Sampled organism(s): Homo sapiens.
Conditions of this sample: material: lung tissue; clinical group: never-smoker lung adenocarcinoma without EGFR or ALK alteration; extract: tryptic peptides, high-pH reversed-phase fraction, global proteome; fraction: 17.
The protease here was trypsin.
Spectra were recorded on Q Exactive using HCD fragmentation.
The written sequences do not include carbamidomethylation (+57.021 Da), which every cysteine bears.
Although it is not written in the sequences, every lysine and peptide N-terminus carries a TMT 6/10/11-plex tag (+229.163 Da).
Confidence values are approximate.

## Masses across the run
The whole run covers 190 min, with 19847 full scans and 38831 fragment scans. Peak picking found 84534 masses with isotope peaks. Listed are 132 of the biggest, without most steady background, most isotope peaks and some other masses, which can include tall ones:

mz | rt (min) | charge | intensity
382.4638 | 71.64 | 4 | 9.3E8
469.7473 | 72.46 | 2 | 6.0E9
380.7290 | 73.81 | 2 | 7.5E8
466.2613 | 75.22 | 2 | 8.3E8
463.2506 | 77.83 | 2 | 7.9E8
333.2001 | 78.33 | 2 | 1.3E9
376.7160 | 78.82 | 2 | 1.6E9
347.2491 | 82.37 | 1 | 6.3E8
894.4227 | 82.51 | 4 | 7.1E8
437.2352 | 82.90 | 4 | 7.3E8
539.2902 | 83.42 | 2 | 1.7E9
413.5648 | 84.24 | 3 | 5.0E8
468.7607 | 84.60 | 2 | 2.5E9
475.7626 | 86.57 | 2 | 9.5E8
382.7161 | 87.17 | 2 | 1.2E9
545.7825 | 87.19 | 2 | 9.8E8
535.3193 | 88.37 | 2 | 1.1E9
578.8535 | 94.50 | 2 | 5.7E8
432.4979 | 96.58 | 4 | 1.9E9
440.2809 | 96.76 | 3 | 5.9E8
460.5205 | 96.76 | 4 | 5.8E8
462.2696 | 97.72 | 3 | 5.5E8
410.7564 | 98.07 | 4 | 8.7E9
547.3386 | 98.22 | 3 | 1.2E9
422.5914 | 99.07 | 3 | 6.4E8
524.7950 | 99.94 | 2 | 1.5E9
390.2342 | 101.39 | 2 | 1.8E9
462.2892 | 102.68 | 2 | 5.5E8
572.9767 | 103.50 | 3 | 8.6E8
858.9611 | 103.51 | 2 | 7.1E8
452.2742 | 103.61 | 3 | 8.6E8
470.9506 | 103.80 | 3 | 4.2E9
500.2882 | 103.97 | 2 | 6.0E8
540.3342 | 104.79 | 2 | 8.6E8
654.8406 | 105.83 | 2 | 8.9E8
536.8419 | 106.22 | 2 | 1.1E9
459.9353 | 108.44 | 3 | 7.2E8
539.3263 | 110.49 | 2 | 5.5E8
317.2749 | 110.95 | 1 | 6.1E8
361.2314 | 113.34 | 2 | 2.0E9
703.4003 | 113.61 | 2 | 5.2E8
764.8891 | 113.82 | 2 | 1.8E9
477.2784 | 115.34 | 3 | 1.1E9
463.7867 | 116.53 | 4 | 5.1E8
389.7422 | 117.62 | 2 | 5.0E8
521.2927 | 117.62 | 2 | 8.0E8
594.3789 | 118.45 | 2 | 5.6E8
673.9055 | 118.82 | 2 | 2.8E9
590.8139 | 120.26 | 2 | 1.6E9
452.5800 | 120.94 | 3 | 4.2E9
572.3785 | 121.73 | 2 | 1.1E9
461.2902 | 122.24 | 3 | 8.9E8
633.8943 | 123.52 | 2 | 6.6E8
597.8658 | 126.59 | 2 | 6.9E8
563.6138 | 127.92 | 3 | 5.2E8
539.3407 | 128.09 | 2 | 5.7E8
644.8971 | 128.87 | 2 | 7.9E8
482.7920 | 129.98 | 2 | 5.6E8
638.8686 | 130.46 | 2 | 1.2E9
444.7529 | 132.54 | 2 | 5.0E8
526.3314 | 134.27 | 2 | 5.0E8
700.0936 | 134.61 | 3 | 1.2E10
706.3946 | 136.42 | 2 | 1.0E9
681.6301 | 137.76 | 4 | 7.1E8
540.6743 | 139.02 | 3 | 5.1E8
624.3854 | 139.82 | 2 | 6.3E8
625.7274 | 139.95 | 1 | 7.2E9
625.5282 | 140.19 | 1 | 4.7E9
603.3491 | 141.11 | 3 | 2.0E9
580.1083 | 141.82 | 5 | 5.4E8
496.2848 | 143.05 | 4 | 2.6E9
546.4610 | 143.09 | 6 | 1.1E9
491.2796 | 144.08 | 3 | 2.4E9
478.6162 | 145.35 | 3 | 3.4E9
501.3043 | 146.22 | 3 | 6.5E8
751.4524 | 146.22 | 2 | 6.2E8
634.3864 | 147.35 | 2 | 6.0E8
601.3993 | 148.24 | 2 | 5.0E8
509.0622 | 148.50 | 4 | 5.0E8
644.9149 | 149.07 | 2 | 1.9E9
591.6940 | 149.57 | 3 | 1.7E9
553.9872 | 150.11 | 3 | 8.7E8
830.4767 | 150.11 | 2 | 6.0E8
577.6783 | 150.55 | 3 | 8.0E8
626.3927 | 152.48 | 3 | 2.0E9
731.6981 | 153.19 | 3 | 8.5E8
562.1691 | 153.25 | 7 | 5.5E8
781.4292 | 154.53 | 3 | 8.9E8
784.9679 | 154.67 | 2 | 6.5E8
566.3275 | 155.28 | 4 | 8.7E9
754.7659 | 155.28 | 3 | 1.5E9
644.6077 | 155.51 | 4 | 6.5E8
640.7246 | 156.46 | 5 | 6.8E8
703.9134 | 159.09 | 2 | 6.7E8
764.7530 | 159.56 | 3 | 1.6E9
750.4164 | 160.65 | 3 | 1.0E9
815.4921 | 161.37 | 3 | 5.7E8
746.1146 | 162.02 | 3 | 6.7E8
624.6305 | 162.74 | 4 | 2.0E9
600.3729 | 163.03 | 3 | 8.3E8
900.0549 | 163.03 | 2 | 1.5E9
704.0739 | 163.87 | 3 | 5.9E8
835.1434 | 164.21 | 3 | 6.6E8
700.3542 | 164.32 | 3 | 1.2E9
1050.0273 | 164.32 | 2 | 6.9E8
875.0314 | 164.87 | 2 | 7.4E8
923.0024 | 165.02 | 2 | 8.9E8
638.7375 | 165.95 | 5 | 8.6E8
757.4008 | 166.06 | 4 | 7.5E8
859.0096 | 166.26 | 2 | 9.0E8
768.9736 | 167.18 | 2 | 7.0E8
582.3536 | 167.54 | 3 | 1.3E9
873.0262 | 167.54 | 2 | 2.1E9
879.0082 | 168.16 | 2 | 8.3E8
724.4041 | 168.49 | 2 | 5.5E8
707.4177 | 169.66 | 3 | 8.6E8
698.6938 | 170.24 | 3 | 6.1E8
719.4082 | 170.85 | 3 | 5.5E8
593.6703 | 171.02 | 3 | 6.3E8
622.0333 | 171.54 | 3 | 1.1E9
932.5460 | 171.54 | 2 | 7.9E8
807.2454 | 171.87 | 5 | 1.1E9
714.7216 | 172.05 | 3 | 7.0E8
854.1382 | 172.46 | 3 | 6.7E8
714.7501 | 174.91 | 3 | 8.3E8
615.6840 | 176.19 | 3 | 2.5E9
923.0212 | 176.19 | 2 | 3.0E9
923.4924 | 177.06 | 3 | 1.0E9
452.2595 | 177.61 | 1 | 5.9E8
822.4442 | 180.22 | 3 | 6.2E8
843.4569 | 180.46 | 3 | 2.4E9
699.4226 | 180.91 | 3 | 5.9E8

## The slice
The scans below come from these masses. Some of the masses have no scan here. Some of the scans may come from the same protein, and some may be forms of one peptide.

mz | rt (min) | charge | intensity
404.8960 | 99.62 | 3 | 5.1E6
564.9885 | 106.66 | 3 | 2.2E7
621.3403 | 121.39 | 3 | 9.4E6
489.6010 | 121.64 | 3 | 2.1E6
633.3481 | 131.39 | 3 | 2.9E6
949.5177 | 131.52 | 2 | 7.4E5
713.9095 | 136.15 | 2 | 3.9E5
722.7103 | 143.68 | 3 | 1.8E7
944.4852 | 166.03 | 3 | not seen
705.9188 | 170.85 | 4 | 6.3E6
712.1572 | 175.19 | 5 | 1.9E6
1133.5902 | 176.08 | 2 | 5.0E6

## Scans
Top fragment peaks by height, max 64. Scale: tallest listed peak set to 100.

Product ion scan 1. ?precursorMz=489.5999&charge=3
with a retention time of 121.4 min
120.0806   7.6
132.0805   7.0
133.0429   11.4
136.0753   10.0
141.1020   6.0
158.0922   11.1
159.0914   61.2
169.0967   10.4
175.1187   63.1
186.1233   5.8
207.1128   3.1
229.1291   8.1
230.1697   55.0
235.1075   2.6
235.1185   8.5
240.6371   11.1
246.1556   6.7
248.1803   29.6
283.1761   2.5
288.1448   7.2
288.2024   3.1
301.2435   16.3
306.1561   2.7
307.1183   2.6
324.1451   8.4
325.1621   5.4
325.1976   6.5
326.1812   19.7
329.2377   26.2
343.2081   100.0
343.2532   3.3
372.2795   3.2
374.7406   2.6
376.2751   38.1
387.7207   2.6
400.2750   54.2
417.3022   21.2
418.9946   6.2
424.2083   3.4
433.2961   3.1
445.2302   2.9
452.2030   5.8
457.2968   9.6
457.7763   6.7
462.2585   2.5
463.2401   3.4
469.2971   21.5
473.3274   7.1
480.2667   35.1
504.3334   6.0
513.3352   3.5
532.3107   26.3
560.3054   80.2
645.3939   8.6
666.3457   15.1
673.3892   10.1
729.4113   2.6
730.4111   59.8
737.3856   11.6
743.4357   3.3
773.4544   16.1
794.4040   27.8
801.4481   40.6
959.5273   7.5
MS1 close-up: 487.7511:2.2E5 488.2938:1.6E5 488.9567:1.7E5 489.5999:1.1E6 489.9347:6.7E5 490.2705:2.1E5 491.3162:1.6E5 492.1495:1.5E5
Candidate: VACIGAWHPAR (99%)
From: Large ribosomal subunit protein uL3 (RPL3, P39023) (or a close relative)
What each peak is: 133.0429 imm C(cam), 141.1020 internal-PA-CO, 158.0922 y1-NH3, 159.0914 imm W, 169.0967 internal-PA, 175.1187 y1, 229.1291 y2-NH3, 230.1697 cleaved tag, 235.1185 internal-HP, 240.6371 y4^2+, 246.1556 y2, 301.2435 a1, 306.1561 internal-HPA, 324.1451 internal-WH, 325.1621 y5-NH3^2+, 325.1976 y3-H2O, 326.1812 y3-NH3, 329.2377 b1, 343.2081 y3, 372.2795 a2, 400.2750 b2, 452.2030 internal-GAWH, 462.2585 y4-H2O, 463.2401 y4-NH3, 480.2667 y4, 532.3107 a3, 560.3054 b3, 645.3939 a4, 666.3457 y5, 673.3892 b4, 730.4111 b5, 737.3856 y6, 773.4544 a6, 794.4040 y7, 801.4481 b6

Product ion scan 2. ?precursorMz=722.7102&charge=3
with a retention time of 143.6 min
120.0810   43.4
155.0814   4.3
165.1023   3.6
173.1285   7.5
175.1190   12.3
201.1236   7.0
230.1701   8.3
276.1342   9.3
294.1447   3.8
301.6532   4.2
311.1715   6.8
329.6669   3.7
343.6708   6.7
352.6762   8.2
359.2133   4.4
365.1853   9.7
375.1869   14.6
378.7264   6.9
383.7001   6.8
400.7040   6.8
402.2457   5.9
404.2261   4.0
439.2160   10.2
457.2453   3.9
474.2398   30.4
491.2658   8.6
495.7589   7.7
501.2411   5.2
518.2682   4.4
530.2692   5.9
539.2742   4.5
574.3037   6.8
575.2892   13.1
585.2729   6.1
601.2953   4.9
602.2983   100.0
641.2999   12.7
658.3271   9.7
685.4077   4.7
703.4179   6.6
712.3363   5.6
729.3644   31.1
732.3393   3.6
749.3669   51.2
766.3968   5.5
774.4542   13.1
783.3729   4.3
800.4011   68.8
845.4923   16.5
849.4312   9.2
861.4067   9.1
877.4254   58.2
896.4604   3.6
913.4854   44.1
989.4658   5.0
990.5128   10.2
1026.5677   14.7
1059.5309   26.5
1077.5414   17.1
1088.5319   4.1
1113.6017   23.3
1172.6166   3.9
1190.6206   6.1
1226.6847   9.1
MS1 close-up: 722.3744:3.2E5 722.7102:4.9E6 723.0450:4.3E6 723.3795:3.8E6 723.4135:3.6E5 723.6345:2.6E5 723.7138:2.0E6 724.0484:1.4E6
Candidate: EDQFNGSPPRPQPRGPR at M+2 (65%)
From: Protein virilizer homolog (VIRMA, Q69YN4), if the peptide is right
What each peak is: 120.0810 imm F, 165.1023 y3^2+, 175.1190 y1, 230.1701 cleaved tag, 359.2133 b1, 474.2398 b2, 574.3037 a3, 585.2729 b3-NH3, 602.2983 b3, 732.3393 b4-NH3, 749.3669 b4, 1226.6847 y11-H2O

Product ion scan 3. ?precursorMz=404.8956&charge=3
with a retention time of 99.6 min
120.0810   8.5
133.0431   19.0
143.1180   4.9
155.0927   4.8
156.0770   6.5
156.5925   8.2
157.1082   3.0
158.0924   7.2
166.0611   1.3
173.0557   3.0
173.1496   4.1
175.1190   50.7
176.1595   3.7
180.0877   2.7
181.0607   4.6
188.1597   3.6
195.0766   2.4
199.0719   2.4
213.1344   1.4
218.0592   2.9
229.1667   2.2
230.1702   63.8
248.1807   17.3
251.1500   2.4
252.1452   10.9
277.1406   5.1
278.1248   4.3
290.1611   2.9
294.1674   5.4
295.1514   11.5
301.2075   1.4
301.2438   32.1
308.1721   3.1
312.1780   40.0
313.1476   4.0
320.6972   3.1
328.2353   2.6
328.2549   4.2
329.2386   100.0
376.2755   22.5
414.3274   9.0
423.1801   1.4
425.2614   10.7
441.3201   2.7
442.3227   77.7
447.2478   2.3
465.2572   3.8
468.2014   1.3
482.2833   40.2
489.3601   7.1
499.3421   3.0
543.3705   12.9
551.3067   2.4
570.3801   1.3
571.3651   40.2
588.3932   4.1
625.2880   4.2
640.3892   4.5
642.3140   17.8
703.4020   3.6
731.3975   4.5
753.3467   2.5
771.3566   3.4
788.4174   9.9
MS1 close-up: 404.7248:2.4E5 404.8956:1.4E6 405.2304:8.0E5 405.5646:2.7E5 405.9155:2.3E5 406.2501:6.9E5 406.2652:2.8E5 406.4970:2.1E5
Candidate: VLECGIHR (99%)
From: NF-X1-type zinc finger protein NFXL1 (NFXL1, Q6ZNB6)
What each peak is: 133.0431 imm C(cam), 156.5925 y2^2+, 157.1082 y1-H2O, 158.0924 y1-NH3, 175.1190 y1, 213.1344 y3^2+, 218.0592 internal-CG, 230.1702 cleaved tag, 251.1500 internal-IH, 294.1674 y2-H2O, 295.1514 y2-NH3, 301.2438 a1, 308.1721 internal-GIH, 312.1780 y2, 313.1476 y5-NH3^2+, 329.2386 b1, 414.3274 a2, 425.2614 y3, 442.3227 b2, 465.2572 y4-NH3, 468.2014 internal-CGIH, 482.2833 y4, 543.3705 a3, 571.3651 b3, 625.2880 y5-NH3, 642.3140 y5, 703.4020 a4, 731.3975 b4, 753.3467 y6-H2O, 771.3566 y6, 788.4174 b5

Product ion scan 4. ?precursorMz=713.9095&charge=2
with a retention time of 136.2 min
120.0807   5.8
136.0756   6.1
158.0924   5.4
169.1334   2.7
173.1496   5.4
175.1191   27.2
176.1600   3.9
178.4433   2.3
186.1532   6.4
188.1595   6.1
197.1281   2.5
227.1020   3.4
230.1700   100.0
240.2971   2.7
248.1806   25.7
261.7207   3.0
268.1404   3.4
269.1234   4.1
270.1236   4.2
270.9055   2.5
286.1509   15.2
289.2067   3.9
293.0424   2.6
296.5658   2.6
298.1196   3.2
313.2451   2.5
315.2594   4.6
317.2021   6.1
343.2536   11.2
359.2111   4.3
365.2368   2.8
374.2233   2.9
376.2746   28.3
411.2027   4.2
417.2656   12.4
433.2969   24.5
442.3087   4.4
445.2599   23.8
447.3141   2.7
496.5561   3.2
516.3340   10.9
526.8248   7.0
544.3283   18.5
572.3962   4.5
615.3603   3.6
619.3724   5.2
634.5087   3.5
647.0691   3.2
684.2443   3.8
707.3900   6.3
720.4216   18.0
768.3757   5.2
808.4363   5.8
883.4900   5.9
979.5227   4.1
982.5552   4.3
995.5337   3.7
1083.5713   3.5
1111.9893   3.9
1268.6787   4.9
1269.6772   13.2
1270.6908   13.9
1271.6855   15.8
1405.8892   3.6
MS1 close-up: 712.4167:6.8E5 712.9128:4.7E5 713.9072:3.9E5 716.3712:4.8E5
Candidate: SGAVYTWGK (99%)
From: E3 ubiquitin-protein ligase HERC2 (HERC2, O95714)
What each peak is: 136.0756 imm Y, 230.1700 cleaved tag, 289.2067 a1, 317.2021 b1, 374.2233 b2, 376.2746 y1, 417.2656 a3, 433.2969 y2, 445.2599 b3, 516.3340 a4, 544.3283 b4, 619.3724 y3, 707.3900 b5, 720.4216 y4, 808.4363 b6, 883.4900 y5, 982.5552 y6

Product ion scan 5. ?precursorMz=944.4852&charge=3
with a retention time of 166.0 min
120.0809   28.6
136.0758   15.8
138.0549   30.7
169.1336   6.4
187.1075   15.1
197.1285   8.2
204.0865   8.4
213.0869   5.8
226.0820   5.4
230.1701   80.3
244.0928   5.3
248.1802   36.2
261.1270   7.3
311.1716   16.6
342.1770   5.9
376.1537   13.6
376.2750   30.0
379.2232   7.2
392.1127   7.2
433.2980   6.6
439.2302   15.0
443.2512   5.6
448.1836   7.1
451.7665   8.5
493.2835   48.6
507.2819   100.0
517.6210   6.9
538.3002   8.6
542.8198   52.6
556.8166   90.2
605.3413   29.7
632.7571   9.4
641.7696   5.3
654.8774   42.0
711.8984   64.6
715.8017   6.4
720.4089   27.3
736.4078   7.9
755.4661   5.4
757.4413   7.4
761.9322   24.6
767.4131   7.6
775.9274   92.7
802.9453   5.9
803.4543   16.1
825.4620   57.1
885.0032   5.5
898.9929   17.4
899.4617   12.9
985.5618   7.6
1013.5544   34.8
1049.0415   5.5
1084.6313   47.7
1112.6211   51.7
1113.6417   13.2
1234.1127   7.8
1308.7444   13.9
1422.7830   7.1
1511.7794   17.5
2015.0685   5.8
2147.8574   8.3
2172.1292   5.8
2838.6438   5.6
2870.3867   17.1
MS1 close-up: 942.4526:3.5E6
Candidate: ERLEQQVPVNQVFGQDEM[Oxidation]IDVI (98%)
From: Large ribosomal subunit protein uL3 (RPL3, P39023)
What each peak is: 120.0809 imm F, 169.1336 internal-VP-CO, 197.1285 internal-VP, 230.1701 cleaved tag, 244.0928 internal-QD, 261.1270 internal-M[Oxidation]I, 311.1716 internal-PVN, 342.1770 internal-VNQ, 376.1537 internal-M[Oxidation]ID, 379.2232 b4^2+, 392.1127 internal-DEM[Oxidation], 439.2302 internal-PVNQ, 443.2512 b5^2+, 448.1836 internal-FGQD, 507.2819 b6^2+, 538.3002 internal-PVNQV, 556.8166 b7^2+, 605.3413 b8^2+, 654.8774 b9^2+, 711.8984 b10^2+, 757.4413 b4, 767.4131 b11-NH3^2+, 775.9274 b11^2+, 825.4620 b12^2+, 898.9929 b13^2+, 985.5618 a6, 1013.5544 b6, 1049.0415 b16^2+, 1084.6313 a7, 1112.6211 b7, 1308.7444 b9, 1422.7830 b10

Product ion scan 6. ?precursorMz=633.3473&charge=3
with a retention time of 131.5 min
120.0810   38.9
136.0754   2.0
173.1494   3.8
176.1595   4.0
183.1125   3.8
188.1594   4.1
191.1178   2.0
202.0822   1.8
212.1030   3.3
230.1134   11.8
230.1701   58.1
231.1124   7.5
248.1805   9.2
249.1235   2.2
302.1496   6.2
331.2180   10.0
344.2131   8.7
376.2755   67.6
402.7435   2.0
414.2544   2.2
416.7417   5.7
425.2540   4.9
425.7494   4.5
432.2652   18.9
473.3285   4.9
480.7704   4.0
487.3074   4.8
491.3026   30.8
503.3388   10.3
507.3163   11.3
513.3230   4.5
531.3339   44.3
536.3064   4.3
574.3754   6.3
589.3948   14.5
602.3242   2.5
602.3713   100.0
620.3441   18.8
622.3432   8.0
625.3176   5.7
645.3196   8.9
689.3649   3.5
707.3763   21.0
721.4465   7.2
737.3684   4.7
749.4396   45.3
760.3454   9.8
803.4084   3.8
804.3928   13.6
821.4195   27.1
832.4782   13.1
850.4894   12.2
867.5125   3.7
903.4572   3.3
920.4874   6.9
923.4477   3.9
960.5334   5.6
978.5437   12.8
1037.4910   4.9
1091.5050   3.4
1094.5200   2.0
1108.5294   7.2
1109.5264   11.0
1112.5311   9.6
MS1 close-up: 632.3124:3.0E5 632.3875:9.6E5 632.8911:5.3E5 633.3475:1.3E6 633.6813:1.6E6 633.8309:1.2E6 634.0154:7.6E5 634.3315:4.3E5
Candidate: TTVAFTQVNSEDK (99%)
From: Large ribosomal subunit protein eL8 (RPL7A, P62424)
What each peak is: 120.0810 imm F, 202.0822 internal-NS, 212.1030 internal-TQ-H2O, 230.1134 internal-TQ, 230.1701 cleaved tag, 231.1124 internal-FT-H2O, 249.1235 internal-FT, 331.2180 b1, 376.2755 y1, 414.2544 b2-H2O, 432.2652 b2, 491.3026 y2, 503.3388 a3, 513.3230 b3-H2O, 531.3339 b3, 574.3754 a4, 602.3713 b4, 620.3441 y3, 689.3649 y4-H2O, 707.3763 y4, 721.4465 a5, 749.4396 b5, 803.4084 y5-H2O, 804.3928 y5-NH3, 821.4195 y5, 832.4782 b6-H2O, 850.4894 b6, 903.4572 y6-NH3, 920.4874 y6, 960.5334 b7-H2O, 978.5437 b7

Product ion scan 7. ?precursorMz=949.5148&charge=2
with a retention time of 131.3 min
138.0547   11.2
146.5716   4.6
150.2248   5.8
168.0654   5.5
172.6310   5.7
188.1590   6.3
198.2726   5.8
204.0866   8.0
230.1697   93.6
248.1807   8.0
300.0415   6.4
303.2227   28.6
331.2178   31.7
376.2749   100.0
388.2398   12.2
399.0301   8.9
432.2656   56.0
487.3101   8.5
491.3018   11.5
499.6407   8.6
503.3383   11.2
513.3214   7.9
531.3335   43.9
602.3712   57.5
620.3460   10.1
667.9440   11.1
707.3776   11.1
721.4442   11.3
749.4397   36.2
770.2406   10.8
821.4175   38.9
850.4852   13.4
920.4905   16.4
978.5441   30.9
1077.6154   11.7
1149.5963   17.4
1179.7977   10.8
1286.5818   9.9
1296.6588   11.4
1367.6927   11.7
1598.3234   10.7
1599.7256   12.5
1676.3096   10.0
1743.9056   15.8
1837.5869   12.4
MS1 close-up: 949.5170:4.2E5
The same neutral mass as scan 6, in a different charge state and at about the same time. The peaks in common include that scan's b6, b7, y1, y2, y3, y4, y5 and y6.
Candidate: TTVAFTQVNSEDK (99%)
From: Large ribosomal subunit protein eL8 (RPL7A, P62424)
What each peak is: 230.1697 cleaved tag, 303.2227 a1, 331.2178 b1, 376.2749 y1, 432.2656 b2, 491.3018 y2, 503.3383 a3, 513.3214 b3-H2O, 531.3335 b3, 602.3712 b4, 620.3460 y3, 707.3776 y4, 721.4442 a5, 749.4397 b5, 821.4175 y5, 850.4852 b6, 920.4905 y6, 978.5441 b7, 1077.6154 b8, 1149.5963 y8, 1296.6588 y9, 1367.6927 y10

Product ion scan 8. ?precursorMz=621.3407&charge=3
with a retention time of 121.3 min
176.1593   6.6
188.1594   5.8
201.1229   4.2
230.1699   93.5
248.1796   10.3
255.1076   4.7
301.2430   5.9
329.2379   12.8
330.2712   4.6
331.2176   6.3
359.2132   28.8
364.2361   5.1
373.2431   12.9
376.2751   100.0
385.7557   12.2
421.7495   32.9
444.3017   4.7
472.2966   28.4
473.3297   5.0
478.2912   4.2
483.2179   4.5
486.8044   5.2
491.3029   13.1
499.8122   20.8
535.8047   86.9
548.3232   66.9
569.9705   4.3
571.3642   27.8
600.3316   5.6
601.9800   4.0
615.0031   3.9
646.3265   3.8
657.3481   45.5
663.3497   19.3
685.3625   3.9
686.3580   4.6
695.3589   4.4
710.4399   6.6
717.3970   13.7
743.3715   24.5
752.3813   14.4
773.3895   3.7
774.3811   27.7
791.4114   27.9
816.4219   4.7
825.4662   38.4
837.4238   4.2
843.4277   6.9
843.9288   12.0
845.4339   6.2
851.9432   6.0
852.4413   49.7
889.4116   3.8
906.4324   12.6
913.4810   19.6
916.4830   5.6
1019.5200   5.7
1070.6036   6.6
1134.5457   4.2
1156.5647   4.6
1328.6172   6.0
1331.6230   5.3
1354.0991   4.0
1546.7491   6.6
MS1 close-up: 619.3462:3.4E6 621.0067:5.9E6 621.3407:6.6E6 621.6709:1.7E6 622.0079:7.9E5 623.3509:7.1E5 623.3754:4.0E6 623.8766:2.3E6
Candidate: EIVRDLDQDGDK at M+1 (99%)
From: 45 kDa calcium-binding protein (SDF4, Q9BRK5)
What each peak is: 230.1699 cleaved tag, 331.2176 a1, 359.2132 b1, 364.2361 b4^2+, 376.2751 y1, 421.7495 b5^2+, 444.3017 a2, 472.2966 b2, 478.2912 b6^2+, 491.3029 y2, 535.8047 b7^2+, 548.3232 y3, 571.3642 b3, 615.0031 prec-H2O^3+, 646.3265 y4-NH3, 657.3481 b9^2+, 663.3497 y4, 686.3580 y10-H2O^2+, 695.3589 y10^2+, 710.4399 b4-NH3, 743.3715 b11^2+, 774.3811 y5-NH3, 791.4114 y5, 825.4662 b5-NH3, 889.4116 y6-NH3, 906.4324 y6, 1019.5200 y7, 1070.6036 b7, 1134.5457 y8

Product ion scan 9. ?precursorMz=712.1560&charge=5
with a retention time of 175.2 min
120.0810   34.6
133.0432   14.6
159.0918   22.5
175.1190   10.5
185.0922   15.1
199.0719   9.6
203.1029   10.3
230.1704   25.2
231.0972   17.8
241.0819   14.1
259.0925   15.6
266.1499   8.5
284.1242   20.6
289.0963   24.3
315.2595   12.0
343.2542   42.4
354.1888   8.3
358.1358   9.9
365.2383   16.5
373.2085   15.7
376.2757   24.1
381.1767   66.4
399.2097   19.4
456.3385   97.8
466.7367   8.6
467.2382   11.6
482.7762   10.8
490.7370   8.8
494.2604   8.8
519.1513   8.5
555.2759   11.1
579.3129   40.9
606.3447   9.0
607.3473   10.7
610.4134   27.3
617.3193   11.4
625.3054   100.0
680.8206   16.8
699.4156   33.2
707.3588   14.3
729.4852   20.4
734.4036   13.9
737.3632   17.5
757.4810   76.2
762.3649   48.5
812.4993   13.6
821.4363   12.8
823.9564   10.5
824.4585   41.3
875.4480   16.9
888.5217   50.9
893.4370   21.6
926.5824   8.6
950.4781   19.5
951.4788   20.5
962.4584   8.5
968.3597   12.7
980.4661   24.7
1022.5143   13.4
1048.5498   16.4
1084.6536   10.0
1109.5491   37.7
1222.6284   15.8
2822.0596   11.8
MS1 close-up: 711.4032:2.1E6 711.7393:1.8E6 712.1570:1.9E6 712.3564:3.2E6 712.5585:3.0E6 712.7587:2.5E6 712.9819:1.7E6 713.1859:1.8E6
Candidate: WYQADSPPADLLLTEEEFLSFLHPEHSR (90%)
From: 45 kDa calcium-binding protein (SDF4, Q9BRK5)
What each peak is: 120.0810 imm F, 159.0918 imm W, 175.1190 y1, 230.1704 cleaved tag, 266.1499 internal-PPA, 284.1242 internal-PAD, 381.1767 internal-PPAD, 399.2097 y3, 494.2604 internal-PPADL, 555.2759 y9^2+, 579.3129 b2, 607.3473 internal-PPADLL, 625.3054 y5, 762.3649 y6, 875.4480 y7, 893.4370 b5, 962.4584 b6-H2O, 980.4661 b6, 1022.5143 y8, 1109.5491 y9, 1222.6284 y10

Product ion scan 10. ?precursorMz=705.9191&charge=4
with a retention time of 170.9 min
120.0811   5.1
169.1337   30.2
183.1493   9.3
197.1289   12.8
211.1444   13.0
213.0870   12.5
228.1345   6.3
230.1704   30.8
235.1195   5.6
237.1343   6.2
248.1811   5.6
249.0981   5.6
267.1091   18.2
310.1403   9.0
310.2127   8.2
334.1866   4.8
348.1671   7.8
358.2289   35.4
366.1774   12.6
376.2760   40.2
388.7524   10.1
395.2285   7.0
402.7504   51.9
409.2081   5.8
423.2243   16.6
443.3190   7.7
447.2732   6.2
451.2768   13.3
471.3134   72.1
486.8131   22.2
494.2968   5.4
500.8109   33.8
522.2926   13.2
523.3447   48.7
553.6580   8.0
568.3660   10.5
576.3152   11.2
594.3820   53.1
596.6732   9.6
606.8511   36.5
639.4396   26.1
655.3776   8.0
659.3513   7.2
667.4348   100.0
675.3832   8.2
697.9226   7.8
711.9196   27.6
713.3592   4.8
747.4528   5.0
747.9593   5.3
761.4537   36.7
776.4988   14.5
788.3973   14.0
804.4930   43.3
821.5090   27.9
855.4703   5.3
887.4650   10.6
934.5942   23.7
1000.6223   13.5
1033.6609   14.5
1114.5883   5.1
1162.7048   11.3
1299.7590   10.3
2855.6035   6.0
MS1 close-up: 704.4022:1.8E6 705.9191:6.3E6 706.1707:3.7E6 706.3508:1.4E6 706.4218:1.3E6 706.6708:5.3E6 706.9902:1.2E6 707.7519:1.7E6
Candidate: QIPVHPVPDPLVHEVLNLAFK (99%)
From: Protein furry homolog-like (FRYL, O94915)
What each peak is: 120.0811 imm F, 169.1337 internal-PV-CO, 183.1493 internal-IP-CO, 197.1289 internal-PV, 211.1444 internal-IP, 213.0870 internal-PD, 228.1345 internal-LN, 230.1704 cleaved tag, 235.1195 internal-HP, 237.1343 internal-VH, 249.0981 internal-HE-H2O, 267.1091 internal-HE, 310.1403 internal-PDP, 310.2127 internal-IPV, 334.1866 internal-PVH, 348.1671 internal-VHE-H2O, 358.2289 b1, 366.1774 internal-VHE, 376.2760 y1, 402.7504 b5^2+, 409.2081 internal-PVPD, 423.2243 internal-PDPL, 443.3190 a2, 447.2732 internal-IPVH, 451.2768 b6^2+, 471.3134 b2, 500.8109 b7^2+, 522.2926 internal-PDPLV, 523.3447 y2, 553.6580 b13^3+, 568.3660 b3, 576.3152 internal-PLVHE, 594.3820 y3, 596.6732 b14^3+, 606.8511 b9^2+, 639.4396 a4, 655.3776 b10^2+, 659.3513 internal-PDPLVH, 667.4348 b4, 675.3832 internal-PLVHEV, 711.9196 b11^2+, 747.4528 y11-H2O^2+, 747.9593 y11-H2O^2+ isotope, 761.4537 b12^2+, 776.4988 a5, 804.4930 b5, 821.5090 y5, 934.5942 y6, 1000.6223 b7, 1033.6609 y7, 1162.7048 y8, 1299.7590 y9

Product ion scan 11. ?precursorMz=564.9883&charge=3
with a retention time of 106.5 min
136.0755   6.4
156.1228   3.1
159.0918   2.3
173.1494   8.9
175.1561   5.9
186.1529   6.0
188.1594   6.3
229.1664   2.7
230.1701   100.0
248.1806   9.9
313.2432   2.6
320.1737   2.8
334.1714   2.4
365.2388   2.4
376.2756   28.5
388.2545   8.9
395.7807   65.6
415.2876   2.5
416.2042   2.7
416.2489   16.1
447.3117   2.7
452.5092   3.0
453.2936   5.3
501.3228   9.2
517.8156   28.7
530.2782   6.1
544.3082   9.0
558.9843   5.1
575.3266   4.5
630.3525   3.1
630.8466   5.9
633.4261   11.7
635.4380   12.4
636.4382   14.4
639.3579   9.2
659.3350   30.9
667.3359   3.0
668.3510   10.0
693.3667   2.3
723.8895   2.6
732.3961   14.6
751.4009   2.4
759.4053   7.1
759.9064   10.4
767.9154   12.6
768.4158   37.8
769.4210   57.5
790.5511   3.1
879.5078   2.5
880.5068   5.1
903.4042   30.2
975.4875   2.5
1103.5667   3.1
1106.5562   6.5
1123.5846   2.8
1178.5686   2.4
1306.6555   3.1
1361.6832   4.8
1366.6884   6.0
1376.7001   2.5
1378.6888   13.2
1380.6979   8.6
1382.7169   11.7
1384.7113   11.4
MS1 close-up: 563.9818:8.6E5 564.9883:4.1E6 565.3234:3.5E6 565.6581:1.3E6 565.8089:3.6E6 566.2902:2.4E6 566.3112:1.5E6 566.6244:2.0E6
Candidate: WQDEDGKK (99%)
From: Large ribosomal subunit protein uL3 (RPL3, P39023)
What each peak is: 159.0918 imm W, 230.1701 cleaved tag, 376.2756 y1, 388.2545 a1, 395.7807 y3^2+, 416.2489 b1, 453.2936 y4^2+, 517.8156 y5^2+, 544.3082 b2, 558.9843 prec-H2O^3+, 575.3266 y6^2+, 630.3525 y7-H2O^2+, 630.8466 y7-NH3^2+, 639.3579 y7^2+, 659.3350 b3, 790.5511 y3, 903.4042 b5

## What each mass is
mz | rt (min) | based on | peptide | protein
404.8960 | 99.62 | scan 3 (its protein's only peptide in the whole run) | VLECGIHR | NFXL1 (rests on one peptide)
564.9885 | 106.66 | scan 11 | WQDEDGKK | RPL3
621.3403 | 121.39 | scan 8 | EIVRDLDQDGDK at M+1 | SDF4
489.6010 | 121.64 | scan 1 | VACIGAWHPAR | RPL3 (or a close relative)
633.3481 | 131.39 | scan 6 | TTVAFTQVNSEDK | RPL7A
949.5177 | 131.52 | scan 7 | TTVAFTQVNSEDK | RPL7A
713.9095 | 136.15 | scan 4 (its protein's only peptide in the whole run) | SGAVYTWGK | HERC2 (rests on one peptide)
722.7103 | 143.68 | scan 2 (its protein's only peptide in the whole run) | EDQFNGSPPRPQPRGPR at M+2 (uncertain) | VIRMA, if the peptide is right (rests on one peptide)
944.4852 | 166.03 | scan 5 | ERLEQQVPVNQVFGQDEM[Oxidation]IDVI | RPL3
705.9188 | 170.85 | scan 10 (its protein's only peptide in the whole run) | QIPVHPVPDPLVHEVLNLAFK | FRYL (rests on one peptide)
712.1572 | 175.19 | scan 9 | WYQADSPPADLLLTEEEFLSFLHPEHSR | SDF4
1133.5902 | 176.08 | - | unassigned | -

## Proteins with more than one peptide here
- Scans 1, 5 and 11: 3 peptides of Large ribosomal subunit protein uL3 (RPL3, P39023). These scans cover residues 137-144, 199-220 and 251-261 of its 403 residues. 1 of the peptides could also come from a close relative.
- Scans 8 and 9: 2 peptides of 45 kDa calcium-binding protein (SDF4, Q9BRK5). These scans cover residues 204-231 and 240-251 of its 362 residues.